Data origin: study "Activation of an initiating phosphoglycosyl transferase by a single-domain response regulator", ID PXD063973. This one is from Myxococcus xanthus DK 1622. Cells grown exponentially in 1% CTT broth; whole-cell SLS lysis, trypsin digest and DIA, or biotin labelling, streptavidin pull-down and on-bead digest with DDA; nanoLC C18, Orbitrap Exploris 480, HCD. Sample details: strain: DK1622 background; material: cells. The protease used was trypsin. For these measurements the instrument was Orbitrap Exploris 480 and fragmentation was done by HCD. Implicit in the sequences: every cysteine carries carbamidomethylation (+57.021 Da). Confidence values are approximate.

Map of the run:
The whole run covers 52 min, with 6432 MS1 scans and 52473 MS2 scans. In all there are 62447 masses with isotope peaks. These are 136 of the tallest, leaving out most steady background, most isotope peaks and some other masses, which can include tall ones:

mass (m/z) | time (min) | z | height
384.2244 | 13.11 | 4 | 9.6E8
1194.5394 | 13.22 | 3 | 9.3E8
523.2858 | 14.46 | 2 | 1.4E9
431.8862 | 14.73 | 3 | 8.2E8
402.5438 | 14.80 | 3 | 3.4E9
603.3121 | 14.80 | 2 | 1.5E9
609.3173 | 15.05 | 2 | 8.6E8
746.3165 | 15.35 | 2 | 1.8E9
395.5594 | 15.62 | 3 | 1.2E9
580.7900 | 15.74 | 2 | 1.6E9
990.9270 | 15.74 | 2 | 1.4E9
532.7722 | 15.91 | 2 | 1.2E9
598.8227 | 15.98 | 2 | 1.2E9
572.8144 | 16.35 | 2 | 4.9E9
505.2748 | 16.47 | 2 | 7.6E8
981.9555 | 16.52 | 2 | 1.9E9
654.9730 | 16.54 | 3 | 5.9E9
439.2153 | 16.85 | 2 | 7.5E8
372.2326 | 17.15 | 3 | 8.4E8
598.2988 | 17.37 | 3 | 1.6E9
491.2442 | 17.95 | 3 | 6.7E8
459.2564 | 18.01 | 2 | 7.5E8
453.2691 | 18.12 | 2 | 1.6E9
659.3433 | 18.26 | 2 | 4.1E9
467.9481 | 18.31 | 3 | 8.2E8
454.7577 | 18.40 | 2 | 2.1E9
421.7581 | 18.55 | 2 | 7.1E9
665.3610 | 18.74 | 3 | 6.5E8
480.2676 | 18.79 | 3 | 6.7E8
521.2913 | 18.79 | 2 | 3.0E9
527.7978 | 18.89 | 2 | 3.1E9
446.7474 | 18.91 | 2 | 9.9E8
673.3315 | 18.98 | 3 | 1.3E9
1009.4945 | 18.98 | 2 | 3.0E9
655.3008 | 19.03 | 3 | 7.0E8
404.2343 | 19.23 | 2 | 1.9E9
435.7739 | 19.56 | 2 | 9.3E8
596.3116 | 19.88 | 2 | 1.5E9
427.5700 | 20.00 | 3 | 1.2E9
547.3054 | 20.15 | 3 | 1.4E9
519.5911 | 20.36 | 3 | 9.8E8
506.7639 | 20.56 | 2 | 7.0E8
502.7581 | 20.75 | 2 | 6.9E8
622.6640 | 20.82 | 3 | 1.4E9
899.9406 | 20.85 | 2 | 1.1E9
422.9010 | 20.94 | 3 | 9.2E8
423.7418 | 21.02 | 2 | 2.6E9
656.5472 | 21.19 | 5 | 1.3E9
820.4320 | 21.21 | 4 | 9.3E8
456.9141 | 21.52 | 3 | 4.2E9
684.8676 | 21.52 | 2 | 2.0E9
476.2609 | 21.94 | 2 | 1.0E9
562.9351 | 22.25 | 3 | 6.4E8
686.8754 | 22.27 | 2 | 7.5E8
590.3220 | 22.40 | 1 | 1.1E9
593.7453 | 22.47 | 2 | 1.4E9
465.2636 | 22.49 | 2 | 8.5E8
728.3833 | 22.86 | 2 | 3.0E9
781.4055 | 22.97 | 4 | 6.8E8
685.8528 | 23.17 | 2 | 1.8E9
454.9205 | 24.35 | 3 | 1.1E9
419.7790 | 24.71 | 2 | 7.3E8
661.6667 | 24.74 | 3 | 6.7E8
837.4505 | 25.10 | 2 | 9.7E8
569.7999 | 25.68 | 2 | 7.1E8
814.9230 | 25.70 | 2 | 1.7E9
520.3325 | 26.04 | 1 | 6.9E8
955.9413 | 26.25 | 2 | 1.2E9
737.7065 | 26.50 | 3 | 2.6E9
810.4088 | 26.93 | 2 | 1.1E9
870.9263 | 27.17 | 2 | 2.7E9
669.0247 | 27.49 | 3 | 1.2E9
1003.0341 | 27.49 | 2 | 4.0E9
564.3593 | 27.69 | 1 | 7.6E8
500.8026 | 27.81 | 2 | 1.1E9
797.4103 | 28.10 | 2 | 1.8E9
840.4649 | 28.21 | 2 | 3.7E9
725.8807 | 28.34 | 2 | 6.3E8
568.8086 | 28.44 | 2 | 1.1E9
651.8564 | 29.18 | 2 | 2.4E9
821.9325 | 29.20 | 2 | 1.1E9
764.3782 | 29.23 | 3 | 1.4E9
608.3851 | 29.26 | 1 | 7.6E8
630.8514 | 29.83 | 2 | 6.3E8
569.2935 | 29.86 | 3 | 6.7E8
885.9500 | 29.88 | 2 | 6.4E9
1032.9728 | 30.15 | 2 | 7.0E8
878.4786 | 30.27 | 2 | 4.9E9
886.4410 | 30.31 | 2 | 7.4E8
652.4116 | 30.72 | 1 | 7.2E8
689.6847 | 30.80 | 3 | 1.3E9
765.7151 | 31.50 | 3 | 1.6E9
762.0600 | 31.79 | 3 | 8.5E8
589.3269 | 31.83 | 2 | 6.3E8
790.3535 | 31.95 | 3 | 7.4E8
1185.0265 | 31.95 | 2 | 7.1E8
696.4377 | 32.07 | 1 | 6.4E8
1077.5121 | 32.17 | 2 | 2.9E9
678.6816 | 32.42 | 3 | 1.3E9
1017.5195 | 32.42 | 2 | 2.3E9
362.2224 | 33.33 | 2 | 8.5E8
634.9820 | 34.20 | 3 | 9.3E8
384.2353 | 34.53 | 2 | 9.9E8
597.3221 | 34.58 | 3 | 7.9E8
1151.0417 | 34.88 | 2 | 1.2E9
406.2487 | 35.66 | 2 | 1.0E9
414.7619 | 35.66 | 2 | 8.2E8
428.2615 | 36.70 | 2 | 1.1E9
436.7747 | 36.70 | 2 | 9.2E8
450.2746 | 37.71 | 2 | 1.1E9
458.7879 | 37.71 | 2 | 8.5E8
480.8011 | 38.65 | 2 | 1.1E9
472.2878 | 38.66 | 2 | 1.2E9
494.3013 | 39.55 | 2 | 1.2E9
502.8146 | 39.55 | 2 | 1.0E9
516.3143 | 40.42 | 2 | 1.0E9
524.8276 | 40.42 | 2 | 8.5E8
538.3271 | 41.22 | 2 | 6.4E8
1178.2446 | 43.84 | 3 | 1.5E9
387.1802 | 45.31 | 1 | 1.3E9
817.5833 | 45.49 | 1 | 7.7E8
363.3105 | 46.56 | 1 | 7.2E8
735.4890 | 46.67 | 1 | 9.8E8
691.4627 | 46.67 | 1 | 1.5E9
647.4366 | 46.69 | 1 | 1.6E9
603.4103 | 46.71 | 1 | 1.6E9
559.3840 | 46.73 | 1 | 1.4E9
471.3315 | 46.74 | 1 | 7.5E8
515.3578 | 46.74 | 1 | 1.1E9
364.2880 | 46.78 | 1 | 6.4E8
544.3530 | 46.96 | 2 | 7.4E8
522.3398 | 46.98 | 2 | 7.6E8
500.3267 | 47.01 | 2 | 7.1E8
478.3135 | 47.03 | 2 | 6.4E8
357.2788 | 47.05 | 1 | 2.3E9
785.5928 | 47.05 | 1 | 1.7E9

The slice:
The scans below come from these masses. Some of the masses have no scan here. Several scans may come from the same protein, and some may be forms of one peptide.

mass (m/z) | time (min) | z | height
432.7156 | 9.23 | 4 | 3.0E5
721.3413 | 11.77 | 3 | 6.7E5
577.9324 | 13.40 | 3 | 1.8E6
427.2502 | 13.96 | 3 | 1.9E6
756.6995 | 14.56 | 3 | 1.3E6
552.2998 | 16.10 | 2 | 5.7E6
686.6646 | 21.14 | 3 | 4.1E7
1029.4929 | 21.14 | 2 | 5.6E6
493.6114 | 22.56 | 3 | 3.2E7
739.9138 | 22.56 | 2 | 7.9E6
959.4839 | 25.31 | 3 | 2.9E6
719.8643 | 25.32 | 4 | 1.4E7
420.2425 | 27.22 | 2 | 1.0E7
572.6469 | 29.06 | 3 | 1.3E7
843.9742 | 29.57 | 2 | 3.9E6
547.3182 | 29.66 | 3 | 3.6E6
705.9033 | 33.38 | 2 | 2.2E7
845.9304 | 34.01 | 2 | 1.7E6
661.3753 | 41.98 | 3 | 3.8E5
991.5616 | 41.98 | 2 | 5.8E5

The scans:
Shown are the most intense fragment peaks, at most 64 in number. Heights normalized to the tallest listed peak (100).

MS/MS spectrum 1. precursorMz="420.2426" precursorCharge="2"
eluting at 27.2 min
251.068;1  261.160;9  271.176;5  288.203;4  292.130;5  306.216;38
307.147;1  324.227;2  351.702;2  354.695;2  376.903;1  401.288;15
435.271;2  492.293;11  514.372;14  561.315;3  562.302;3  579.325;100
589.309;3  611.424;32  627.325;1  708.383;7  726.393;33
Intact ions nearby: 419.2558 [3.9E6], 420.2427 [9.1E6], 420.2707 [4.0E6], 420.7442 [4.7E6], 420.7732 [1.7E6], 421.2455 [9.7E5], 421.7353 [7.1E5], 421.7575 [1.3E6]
First choice: LFSGFIR
Confidence in the match: 99%
Alternative assignments: none
Protein: CTP synthase (pyrG, Q1DDB7)
Fragment assignments: 261.160 = b2, 271.176 = y2-NH3, 288.203 = y2, 292.130 = internal FSG, 354.695 = y6-H2O++, 435.271 = y3, 492.293 = y4, 561.315 = y5-H2O, 562.302 = y5-NH3, 579.325 = y5, 708.383 = y6-H2O, 726.393 = y6

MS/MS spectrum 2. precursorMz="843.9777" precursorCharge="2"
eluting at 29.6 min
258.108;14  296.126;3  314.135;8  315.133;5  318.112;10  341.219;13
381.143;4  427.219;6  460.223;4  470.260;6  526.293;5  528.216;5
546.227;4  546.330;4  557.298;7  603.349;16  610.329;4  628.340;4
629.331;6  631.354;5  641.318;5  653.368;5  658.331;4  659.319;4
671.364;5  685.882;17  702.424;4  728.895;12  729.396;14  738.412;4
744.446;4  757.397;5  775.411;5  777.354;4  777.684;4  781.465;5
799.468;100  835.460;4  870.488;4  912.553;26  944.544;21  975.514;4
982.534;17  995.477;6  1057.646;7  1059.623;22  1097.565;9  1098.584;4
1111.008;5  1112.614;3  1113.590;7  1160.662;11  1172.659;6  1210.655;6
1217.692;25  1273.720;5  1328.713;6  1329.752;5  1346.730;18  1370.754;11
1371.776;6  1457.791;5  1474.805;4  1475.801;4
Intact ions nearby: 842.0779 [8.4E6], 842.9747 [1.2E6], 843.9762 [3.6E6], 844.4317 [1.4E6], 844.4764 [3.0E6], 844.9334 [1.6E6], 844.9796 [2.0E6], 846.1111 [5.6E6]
First choice: VLQEGTFLPVGGTQLK
Confidence in the match: 99%
Alternative assignments: none
Protein: Sigma-54 dependent transcriptional regulator, Fis family (MXAN_3381, Q1D6Z5)
Fragment assignments: 258.108 = internal QE, 315.133 = internal QEG, 341.219 = b3, 470.260 = b4, 546.330 = y5, 603.349 = y6, 610.329 = b6-H2O, 628.340 = b6, 702.424 = y7, 728.895 = y14-H2O++, 729.396 = y14-NH3++, 757.397 = b7-H2O, 775.411 = b7, 781.465 = y8-H2O, 799.468 = y8, 835.460 = precursor-NH3++, 870.488 = b8-H2O, 912.553 = y9, 1059.623 = y10, 1160.662 = y11, 1217.692 = y12, 1328.713 = y13-H2O, 1346.730 = y13, 1457.791 = y14-NH3, 1474.805 = y14, 1475.801 = y14 isotope

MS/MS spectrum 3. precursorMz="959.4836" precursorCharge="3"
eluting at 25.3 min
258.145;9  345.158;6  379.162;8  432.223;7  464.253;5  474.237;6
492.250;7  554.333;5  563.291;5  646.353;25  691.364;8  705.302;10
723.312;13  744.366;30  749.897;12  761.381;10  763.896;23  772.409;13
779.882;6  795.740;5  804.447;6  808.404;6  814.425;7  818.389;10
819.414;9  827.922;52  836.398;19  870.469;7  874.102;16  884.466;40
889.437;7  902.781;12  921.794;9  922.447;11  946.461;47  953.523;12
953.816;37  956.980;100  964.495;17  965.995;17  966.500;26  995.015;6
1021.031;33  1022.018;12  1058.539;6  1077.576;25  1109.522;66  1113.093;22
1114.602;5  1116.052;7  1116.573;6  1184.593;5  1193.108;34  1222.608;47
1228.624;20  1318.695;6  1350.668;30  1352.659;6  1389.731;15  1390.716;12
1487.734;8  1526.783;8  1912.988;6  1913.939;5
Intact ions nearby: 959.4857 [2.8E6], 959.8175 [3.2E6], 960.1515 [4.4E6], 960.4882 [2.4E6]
First choice: LGSYACALKPGSLAHQLYGQDTIQER
Confidence in the match: 99%
Alternative assignments: none
Protein: CTP synthase (pyrG, Q1DDB7)
Fragment assignments: 258.145 = b3, 345.158 = internal CAL, 379.162 = internal GSYA, 432.223 = y3, 464.253 = a5, 474.237 = b5-H2O, 492.250 = b5, 563.291 = internal PGSLAH, 646.353 = y5, 705.302 = b7-H2O, 723.312 = b7, 744.366 = y12++, 761.381 = y6, 763.896 = b15++, 779.882 = y13++, 808.404 = a8, 818.389 = b8-H2O, 819.414 = b16-NH3++, 827.922 = b16++, 836.398 = b8, 884.466 = b17++, 889.437 = y7, 902.781 = y24+++, 921.794 = y25+++, 946.461 = y8, 953.816 = precursor-NH3+++, 956.980 = y17++, 964.495 = b9, 965.995 = b18++, 966.500 = b18++ isotope, 1021.031 = y18++, 1058.539 = b20++, 1077.576 = y19++, 1109.522 = y9, 1113.093 = y20++, 1116.052 = b21++, 1184.593 = y21-NH3++, 1193.108 = y21++, 1222.608 = y10, 1228.624 = y22++, 1318.695 = b13, 1350.668 = y11, 1389.731 = b14, 1487.734 = y12, 1526.783 = b15

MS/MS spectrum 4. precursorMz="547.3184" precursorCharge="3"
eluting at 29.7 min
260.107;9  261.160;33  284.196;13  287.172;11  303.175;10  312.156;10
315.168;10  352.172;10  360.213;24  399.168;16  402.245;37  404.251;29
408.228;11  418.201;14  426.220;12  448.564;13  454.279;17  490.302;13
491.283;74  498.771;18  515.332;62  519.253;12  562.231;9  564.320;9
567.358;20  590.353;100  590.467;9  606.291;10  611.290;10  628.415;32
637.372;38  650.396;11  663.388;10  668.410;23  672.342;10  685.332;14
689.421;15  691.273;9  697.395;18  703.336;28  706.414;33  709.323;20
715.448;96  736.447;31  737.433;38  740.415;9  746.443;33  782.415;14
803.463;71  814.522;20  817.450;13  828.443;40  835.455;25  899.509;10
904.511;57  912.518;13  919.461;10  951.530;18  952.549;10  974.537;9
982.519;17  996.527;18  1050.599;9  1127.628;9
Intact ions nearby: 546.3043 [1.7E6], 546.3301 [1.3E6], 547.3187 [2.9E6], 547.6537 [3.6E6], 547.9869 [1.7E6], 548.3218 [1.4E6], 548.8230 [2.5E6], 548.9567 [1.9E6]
First choice: TKFIFVTGGVVSSLGK
Confidence in the match: 99%
Alternative assignments: none
Protein: CTP synthase (pyrG, Q1DDB7)
Fragment assignments: 315.168 = internal VTGG, 360.213 = b6-NH3++, 404.251 = y4, 408.228 = internal FIF, 490.302 = b4, 491.283 = y5, 590.353 = y6, 637.372 = b5, 689.421 = y7, 697.395 = y14-NH3++, 736.447 = b6, 746.443 = y8, 803.463 = y9, 904.511 = y10, 951.530 = b9, 1050.599 = b10

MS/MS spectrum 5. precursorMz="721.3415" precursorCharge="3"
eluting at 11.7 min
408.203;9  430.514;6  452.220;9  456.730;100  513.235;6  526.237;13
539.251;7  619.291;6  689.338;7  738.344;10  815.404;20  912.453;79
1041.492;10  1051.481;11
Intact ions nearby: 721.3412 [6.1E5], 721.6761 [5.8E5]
First choice: QAPPQESPASQEPPASQEQR
Confidence in the match: 60%
Alternative assignments: none
Protein: Flagellar motor switch protein FliM (MXAN_2445, Q1D9K8), if the peptide is right
Fragment assignments: 408.203 = y7++, 456.730 = y8++, 738.344 = b7, 815.404 = y7, 912.453 = y8, 1041.492 = y9

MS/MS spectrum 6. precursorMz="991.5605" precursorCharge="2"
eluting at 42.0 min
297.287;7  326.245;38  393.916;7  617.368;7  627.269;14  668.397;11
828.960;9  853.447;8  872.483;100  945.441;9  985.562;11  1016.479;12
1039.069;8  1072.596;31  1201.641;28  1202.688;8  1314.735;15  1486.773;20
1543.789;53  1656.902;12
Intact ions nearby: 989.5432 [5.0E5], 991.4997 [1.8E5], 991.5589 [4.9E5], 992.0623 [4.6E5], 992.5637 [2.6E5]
First choice: LLVLGGDLESIPAELISSR
Confidence in the match: 90%
Alternative assignments: none
Protein: Sigma-54 dependent transcriptional regulator, Fis family (MXAN_3381, Q1D6Z5)
Fragment assignments: 326.245 = b3, 668.397 = b7, 828.960 = y16++, 872.483 = y8, 985.562 = y9, 1072.596 = y10, 1201.641 = y11, 1314.735 = y12, 1486.773 = y14, 1543.789 = y15, 1656.902 = y16

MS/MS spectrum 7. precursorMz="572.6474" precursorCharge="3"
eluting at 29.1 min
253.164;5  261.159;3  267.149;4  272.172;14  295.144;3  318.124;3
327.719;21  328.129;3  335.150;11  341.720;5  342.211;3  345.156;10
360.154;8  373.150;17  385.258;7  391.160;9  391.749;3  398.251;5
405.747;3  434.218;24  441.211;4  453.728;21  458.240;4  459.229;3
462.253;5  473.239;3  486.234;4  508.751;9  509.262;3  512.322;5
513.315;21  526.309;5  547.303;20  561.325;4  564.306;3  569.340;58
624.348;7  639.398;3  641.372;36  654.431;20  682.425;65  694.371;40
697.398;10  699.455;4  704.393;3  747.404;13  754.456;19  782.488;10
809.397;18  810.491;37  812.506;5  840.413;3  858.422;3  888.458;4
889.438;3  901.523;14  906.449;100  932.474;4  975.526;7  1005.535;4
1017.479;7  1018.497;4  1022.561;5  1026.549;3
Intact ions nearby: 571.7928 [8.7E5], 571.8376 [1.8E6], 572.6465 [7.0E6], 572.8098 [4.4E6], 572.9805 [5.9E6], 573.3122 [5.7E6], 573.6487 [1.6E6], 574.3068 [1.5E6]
First choice: LREIGIQPDFLVCR
Confidence in the match: 99%
Alternative assignments: none
Protein: CTP synthase (pyrG, Q1DDB7)
Fragment assignments: 253.164 = b2-NH3, 261.159 = internal FL, 318.124 = y2-NH3, 335.150 = y2, 341.720 = b6++, 360.154 = internal PDF, 405.747 = b7++, 434.218 = y3, 453.728 = y7++, 473.239 = internal PDFL, 508.751 = y8-H2O++, 512.322 = b4, 547.303 = y4, 569.340 = b5, 654.431 = a6, 682.425 = b6, 694.371 = y5, 809.397 = y6, 906.449 = y7, 1005.535 = b9-NH3, 1017.479 = y8-NH3, 1022.561 = b9
Probable second peptide in the scan: DVVKEGETIWVSVEK/3 at m/z 573.31, with 462.253 = y4, 561.325 = y5, 747.404 = y6, 858.422 = b8

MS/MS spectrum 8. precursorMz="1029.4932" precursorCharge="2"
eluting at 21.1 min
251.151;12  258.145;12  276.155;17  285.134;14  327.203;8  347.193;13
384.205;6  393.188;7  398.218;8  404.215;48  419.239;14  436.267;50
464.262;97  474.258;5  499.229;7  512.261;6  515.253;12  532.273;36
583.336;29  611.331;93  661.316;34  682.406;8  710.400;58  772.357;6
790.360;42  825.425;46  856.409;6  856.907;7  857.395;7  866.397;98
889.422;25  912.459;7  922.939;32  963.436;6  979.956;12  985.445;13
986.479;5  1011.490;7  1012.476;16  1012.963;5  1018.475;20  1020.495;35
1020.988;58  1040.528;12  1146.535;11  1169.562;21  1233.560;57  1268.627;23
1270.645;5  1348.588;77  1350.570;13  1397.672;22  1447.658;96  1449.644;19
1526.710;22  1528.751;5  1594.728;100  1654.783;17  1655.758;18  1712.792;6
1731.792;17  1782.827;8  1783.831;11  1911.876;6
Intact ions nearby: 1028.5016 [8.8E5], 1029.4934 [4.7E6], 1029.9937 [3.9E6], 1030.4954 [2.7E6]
First choice: VNLHFVDSQEVEEQGAEK
Confidence in the match: 99%
Alternative assignments: none
Protein: CTP synthase (pyrG, Q1DDB7)
Fragment assignments: 251.151 = internal LH, 258.145 = y2-H2O, 276.155 = y2, 285.134 = internal HF, 327.203 = b3, 347.193 = y3, 384.205 = internal HFV, 398.218 = internal LHF, 404.215 = y4, 436.267 = a4, 464.262 = b4, 499.229 = internal HFVD, 512.261 = internal NLHF, 532.273 = y5, 583.336 = a5, 611.331 = b5, 661.316 = y6, 682.406 = a6, 710.400 = b6, 790.360 = y7, 825.425 = b7, 856.409 = b15++, 856.907 = b15++ isotope, 857.395 = y15-H2O++, 866.397 = y15++, 889.422 = y8, 912.459 = b8, 922.939 = y16++, 979.956 = y17++, 1018.475 = y9, 1020.495 = precursor-H2O++, 1020.988 = precursor-NH3++, 1146.535 = y10, 1169.562 = b10, 1233.560 = y11, 1268.627 = b11, 1348.588 = y12, 1397.672 = b12, 1447.658 = y13, 1526.710 = b13, 1594.728 = y14, 1654.783 = b14, 1731.792 = y15, 1782.827 = b16, 1783.831 = b16 isotope, 1911.876 = b17

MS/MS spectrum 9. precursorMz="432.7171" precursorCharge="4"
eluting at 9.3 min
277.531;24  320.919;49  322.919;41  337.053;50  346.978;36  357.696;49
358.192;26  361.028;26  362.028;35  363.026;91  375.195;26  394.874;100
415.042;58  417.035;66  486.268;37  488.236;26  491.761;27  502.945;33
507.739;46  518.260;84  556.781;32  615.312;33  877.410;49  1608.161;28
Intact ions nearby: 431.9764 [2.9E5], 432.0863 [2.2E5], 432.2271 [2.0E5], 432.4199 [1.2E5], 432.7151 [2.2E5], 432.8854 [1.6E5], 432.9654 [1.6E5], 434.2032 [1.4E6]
First choice: LRDEHPEHPVDVER
Confidence in the match: 60%
Alternative assignments: none
Protein: PBS lyase HEAT-like repeat/cyclic nucleotide-binding domain protein (MXAN_2468, Q1D9I5), if the peptide is right
Fragment assignments: 357.696 = y6++, 507.739 = b8++, 518.260 = y4, 877.410 = b7

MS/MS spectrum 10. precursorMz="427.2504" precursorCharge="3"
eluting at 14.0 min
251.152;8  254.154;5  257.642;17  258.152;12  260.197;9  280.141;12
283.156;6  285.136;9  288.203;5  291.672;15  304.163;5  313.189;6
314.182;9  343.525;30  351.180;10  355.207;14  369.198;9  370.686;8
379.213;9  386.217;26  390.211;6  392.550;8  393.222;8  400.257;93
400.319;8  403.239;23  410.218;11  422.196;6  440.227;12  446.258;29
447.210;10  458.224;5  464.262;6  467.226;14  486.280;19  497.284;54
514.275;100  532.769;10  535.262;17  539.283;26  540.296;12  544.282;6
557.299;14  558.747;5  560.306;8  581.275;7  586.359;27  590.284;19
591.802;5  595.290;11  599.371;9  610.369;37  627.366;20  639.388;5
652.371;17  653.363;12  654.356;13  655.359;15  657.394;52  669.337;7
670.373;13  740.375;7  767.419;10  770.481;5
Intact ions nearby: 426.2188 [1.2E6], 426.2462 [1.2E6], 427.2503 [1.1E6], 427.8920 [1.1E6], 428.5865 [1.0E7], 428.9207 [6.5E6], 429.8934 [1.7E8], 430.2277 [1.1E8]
First choice: EKAEVLLAAHAK
Confidence in the match: 90%
Alternative assignments: none
Protein: DnaJ domain/tetratricopeptide repeat domain protein (MXAN_1145, Q1DD68)
Fragment assignments: 355.207 = y3, 458.224 = b4, 497.284 = y5, 539.283 = b5-H2O, 557.299 = b5, 610.369 = y6, 652.371 = b6-H2O, 653.363 = b6-NH3, 670.373 = b6

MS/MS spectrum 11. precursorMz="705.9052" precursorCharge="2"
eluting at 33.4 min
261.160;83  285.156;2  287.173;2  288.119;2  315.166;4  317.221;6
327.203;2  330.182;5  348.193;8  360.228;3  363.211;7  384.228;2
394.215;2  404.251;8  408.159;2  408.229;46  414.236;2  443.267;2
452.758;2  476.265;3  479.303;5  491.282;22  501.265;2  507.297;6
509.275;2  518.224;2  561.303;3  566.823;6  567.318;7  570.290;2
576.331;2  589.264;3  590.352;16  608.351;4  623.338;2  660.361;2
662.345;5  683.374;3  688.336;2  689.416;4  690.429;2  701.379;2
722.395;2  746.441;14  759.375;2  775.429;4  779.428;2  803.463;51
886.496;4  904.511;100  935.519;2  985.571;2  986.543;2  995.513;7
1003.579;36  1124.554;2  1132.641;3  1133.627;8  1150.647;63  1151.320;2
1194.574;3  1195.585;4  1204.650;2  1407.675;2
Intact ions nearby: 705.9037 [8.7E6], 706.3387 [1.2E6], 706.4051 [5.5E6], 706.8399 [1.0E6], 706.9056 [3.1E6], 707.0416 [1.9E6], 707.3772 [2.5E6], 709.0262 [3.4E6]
Against scan 4, this peptide measures about 229.14 Da lighter. Shared peaks include scan 4's y4, y5, y6, y7, y8, y9 and y10. Moved by the same mass: that scan's b4 to 261.160 (b2 here), b5 to 408.229 (b3 here), b6 to 507.297 (b4 here), b9 to 722.395 (b7 here).
First choice: FIFVTGGVVSSLGK
Confidence in the match: 99%
Alternative assignments: none
Protein: CTP synthase (pyrG, Q1DDB7)
Fragment assignments: 261.160 = b2, 315.166 = internal VTGG, 317.221 = y3, 330.182 = internal FVT-H2O, 348.193 = internal FVT, 360.228 = internal IFV, 404.251 = y4, 408.229 = b3, 452.758 = y10++, 479.303 = a4, 491.282 = y5, 507.297 = b4, 566.823 = y12-H2O++, 567.318 = y12-NH3++, 590.352 = y6, 608.351 = b5, 689.416 = y7, 722.395 = b7, 746.441 = y8, 803.463 = y9, 886.496 = y10-H2O, 904.511 = y10, 985.571 = y11-H2O, 986.543 = y11-NH3, 1003.579 = y11, 1132.641 = y12-H2O, 1133.627 = y12-NH3, 1150.647 = y12
Probable second peptide in the scan: TDAEGYIWLMGR/2 at m/z 706.34, with 288.119 = b3, 476.265 = y4, 662.345 = y5, 775.429 = y6, 995.513 = y8, 1124.554 = y9

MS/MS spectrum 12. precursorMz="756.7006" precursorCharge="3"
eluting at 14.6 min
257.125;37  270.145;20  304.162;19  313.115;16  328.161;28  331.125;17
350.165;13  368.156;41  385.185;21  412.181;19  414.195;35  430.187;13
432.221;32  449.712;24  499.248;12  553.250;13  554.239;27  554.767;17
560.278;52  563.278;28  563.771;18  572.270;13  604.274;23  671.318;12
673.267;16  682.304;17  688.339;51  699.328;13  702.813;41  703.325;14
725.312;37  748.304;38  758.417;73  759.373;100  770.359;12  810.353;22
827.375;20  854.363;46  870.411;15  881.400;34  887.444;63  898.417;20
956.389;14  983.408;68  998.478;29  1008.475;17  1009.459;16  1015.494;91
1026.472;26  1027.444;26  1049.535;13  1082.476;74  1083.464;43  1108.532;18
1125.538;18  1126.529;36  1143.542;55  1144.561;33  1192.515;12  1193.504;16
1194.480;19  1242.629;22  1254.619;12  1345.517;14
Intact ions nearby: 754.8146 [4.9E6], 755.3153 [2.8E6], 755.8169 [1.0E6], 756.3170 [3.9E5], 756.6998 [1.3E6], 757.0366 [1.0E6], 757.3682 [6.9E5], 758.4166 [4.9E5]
First choice: QQQWQQAQVQQQAQQQER
Confidence in the match: 99%
Alternative assignments: none
Protein: Uncharacterized protein (MXAN_2782, Q1D8M4)
Fragment assignments: 257.125 = b2, 304.162 = y2, 328.161 = internal QQA, 368.156 = b3-NH3, 385.185 = b3, 432.221 = y3, 499.248 = y8-H2O++, 553.250 = b4-H2O, 554.239 = b4-NH3, 560.278 = y4, 563.278 = y9-H2O++, 563.771 = y9-NH3++, 572.270 = y9++, 671.318 = y5-NH3, 682.304 = b5-NH3, 688.339 = y5, 699.328 = b5, 759.373 = y6, 810.353 = b6-NH3, 827.375 = b6, 870.411 = y7-NH3, 881.400 = b7-NH3, 887.444 = y7, 898.417 = b7, 998.478 = y8-NH3, 1008.475 = b8-H2O, 1009.459 = b8-NH3, 1015.494 = y8, 1026.472 = b8, 1108.532 = b9-NH3, 1125.538 = b9, 1126.529 = y9-NH3, 1143.542 = y9, 1242.629 = y10
Probable second peptide in the scan: ADGSVVESYGENER/2 at m/z 756.33, with 331.125 = b4, 604.274 = y5, 854.363 = y7, 983.408 = y8, 1082.476 = y9

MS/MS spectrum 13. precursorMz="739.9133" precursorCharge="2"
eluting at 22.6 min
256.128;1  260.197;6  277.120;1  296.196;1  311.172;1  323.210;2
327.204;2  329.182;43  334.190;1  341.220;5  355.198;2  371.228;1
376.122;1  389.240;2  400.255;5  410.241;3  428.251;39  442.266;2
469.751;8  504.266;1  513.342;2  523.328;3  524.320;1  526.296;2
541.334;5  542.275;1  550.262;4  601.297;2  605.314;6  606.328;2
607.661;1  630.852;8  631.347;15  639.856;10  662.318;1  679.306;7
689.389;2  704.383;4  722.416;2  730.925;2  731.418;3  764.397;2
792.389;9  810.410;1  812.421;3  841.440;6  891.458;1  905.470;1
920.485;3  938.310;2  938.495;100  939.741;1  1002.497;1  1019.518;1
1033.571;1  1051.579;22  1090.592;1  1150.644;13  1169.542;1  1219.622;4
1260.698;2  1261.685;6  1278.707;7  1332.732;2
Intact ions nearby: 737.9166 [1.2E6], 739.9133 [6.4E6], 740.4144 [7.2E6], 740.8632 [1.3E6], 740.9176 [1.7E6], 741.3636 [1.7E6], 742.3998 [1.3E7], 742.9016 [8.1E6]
First choice: TVQVIPHVTDEIK
Confidence in the match: 99%
Alternative assignments: none
Protein: CTP synthase (pyrG, Q1DDB7)
Fragment assignments: 260.197 = y2, 311.172 = b3-H2O, 327.204 = internal VQV, 329.182 = b3, 334.190 = internal PHV, 341.220 = internal QVI, 371.228 = y3-H2O, 389.240 = y3, 400.255 = a4, 410.241 = b4-H2O, 428.251 = b4, 469.751 = y8++, 504.266 = y4, 513.342 = a5, 523.328 = b5-H2O, 526.296 = y9++, 541.334 = b5, 550.262 = internal PHVTD, 605.314 = y5, 630.852 = y11-H2O++, 631.347 = y11-NH3++, 639.856 = y11++, 679.306 = internal PHVTDE, 689.389 = y12++, 704.383 = y6, 841.440 = y7, 920.485 = y8-H2O, 938.495 = y8, 1033.571 = y9-H2O, 1051.579 = y9, 1090.592 = b10, 1150.644 = y10, 1219.622 = b11, 1260.698 = y11-H2O, 1261.685 = y11-NH3, 1278.707 = y11

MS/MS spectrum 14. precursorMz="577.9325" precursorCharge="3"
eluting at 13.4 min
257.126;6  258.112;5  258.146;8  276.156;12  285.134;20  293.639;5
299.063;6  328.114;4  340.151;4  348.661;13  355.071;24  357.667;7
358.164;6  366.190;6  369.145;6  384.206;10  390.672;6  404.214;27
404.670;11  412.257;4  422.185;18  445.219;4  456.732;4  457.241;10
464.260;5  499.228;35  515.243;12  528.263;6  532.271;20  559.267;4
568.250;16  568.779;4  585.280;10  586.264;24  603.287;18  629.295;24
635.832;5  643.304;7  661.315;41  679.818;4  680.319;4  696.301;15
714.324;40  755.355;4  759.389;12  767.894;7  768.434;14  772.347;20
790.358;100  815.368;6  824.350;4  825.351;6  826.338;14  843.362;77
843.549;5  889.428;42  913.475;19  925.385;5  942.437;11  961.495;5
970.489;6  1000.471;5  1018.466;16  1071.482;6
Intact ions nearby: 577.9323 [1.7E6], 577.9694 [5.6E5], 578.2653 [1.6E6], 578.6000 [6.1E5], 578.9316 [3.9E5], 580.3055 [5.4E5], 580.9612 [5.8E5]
Relative to scan 8, the neutral mass is about 326.20 Da lighter. Recurring here: that scan's y2, y4, y5, y6, y7, y8 and y9. Moved by the same mass: scan 8's b5 to 285.134 (b2 here), b6 to 384.206 (b3 here), b7 to 499.228 (b4 here), b8 to 586.264 (b5 here), b10 to 843.362 (b7 here).
First choice: HFVDSQEVEEQGAEK
Confidence in the match: 99%
Alternative assignments: none
Protein: CTP synthase (pyrG, Q1DDB7)
Fragment assignments: 257.126 = internal QGA, 258.146 = y2-H2O, 276.156 = y2, 285.134 = b2, 293.639 = b5++, 340.151 = internal EVE-H2O, 348.661 = b6-H2O++, 357.667 = b6++, 358.164 = internal EVE, 366.190 = b3-H2O, 384.206 = b3, 404.214 = y4, 422.185 = b7++, 445.219 = y8++, 499.228 = b4, 515.243 = y5-NH3, 532.271 = y5, 568.250 = b5-H2O, 586.264 = b5, 643.304 = y6-H2O, 661.315 = y6, 696.301 = b6-H2O, 714.324 = b6, 772.347 = y7-H2O, 790.358 = y7, 815.368 = a7, 825.351 = b7-H2O, 826.338 = b7-NH3, 843.362 = b7, 889.428 = y8, 942.437 = b8, 1000.471 = y9-H2O, 1018.466 = y9, 1071.482 = b9

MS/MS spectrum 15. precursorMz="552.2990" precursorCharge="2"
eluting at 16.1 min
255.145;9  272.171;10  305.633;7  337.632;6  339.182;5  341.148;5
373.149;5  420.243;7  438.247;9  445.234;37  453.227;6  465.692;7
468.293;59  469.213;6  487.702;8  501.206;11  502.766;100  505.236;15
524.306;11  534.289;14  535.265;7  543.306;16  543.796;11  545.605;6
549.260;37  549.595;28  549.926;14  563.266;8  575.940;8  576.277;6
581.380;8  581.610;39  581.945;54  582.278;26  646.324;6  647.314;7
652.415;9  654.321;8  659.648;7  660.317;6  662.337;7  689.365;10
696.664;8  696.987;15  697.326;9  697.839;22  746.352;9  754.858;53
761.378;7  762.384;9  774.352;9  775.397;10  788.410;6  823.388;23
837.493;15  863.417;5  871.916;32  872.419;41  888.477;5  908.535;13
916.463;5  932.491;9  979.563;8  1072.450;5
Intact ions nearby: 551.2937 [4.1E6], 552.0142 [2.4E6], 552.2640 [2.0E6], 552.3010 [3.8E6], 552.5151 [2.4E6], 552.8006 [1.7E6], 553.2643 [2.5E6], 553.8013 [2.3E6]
First choice: no peptide assigned

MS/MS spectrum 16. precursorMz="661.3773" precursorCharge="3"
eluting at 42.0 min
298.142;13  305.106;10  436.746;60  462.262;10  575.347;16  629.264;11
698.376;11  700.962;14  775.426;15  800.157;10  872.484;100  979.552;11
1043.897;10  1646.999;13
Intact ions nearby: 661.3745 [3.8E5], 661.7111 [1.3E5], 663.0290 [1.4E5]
First choice: LLVLGGDLESIPAELISSR
Confidence in the match: 60%
Alternative assignments: none
Protein: Sigma-54 dependent transcriptional regulator, Fis family (MXAN_3381, Q1D6Z5), if the peptide is right
Fragment assignments: 436.746 = y8++, 462.262 = y4, 575.347 = y5, 775.426 = y7, 872.484 = y8, 979.552 = b10-H2O

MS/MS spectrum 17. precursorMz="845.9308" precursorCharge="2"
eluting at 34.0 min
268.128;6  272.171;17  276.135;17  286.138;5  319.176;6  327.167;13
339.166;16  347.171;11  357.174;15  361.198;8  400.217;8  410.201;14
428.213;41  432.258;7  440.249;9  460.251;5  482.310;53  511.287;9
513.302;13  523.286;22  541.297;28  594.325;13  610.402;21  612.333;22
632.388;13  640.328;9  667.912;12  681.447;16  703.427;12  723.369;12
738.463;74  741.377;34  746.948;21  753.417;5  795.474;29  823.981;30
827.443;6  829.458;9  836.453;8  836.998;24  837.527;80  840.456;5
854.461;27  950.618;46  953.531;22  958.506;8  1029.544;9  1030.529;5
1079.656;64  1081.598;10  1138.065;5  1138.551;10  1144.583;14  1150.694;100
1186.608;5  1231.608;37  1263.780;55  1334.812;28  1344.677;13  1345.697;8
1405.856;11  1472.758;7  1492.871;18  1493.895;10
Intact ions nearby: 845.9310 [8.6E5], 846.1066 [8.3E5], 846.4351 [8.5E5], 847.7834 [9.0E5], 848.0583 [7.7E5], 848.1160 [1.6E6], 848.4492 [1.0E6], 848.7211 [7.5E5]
First choice: AFGALSDAEQNLLWR
Confidence in the match: 90%
Alternative assignments: none
Protein: DnaJ domain/tetratricopeptide repeat domain protein (MXAN_1145, Q1DD68)
Fragment assignments: 276.135 = b3, 319.176 = a4, 347.171 = b4, 361.198 = y2, 432.258 = a5, 460.251 = b5, 829.458 = y6, 958.506 = y7, 1029.544 = y8, 1144.583 = y9, 1231.608 = y10, 1344.677 = y11, 1472.758 = y13

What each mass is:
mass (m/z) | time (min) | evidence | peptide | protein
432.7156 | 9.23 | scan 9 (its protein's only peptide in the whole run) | LRDEHPEHPVDVER (uncertain) | PBS lyase HEAT-like repeat/cyclic nucleotide-binding domain protein (Q1D9I5), if the peptide is right (rests on one peptide)
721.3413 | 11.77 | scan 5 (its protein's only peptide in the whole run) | QAPPQESPASQEPPASQEQR (uncertain) | Flagellar motor switch protein FliM (Q1D9K8), if the peptide is right (rests on one peptide)
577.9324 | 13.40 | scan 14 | HFVDSQEVEEQGAEK | pyrG
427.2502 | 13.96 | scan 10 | EKAEVLLAAHAK | DnaJ domain/tetratricopeptide repeat domain protein (Q1DD68)
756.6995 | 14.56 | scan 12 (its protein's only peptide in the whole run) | QQQWQQAQVQQQAQQQER | Uncharacterized protein (Q1D8M4) (rests on one peptide)
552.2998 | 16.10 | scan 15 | unknown | -
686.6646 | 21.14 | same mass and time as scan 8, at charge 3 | VNLHFVDSQEVEEQGAEK | pyrG
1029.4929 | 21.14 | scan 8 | VNLHFVDSQEVEEQGAEK | pyrG
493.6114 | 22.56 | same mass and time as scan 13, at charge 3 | TVQVIPHVTDEIK | pyrG
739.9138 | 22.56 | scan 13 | TVQVIPHVTDEIK | pyrG
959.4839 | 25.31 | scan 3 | LGSYACALKPGSLAHQLYGQDTIQER | pyrG
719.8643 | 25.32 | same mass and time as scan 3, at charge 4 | LGSYACALKPGSLAHQLYGQDTIQER | pyrG
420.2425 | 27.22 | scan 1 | LFSGFIR | pyrG
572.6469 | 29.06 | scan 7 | LREIGIQPDFLVCR | pyrG
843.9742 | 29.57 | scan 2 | VLQEGTFLPVGGTQLK | Sigma-54 dependent transcriptional regulator, Fis family (Q1D6Z5)
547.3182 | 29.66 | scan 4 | TKFIFVTGGVVSSLGK | pyrG
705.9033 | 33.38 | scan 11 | FIFVTGGVVSSLGK | pyrG
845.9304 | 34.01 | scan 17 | AFGALSDAEQNLLWR | DnaJ domain/tetratricopeptide repeat domain protein (Q1DD68)
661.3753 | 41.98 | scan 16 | LLVLGGDLESIPAELISSR (uncertain) | Sigma-54 dependent transcriptional regulator, Fis family (Q1D6Z5), if the peptide is right
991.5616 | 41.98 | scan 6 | LLVLGGDLESIPAELISSR | Sigma-54 dependent transcriptional regulator, Fis family (Q1D6Z5)

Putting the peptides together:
- Scans 1, 3, 4, 7, 8, 11, 13 and 14: 8 peptides of CTP synthase (pyrG, Q1DDB7). These scans cover residues 6-21, 115-127, 201-214, 327-344, 436-461 and 523-529 of its 546 residues.
- Scans 2 and 6: 2 peptides of Sigma-54 dependent transcriptional regulator, Fis family (MXAN_3381, Q1D6Z5). These scans cover residues 320-335 and 431-449 of its 530 residues. Scan 16 may belong here too.
- Scans 10 and 17: 2 peptides of DnaJ domain/tetratricopeptide repeat domain protein (MXAN_1145, Q1DD68). These scans cover residues 340-366 of its 513 residues.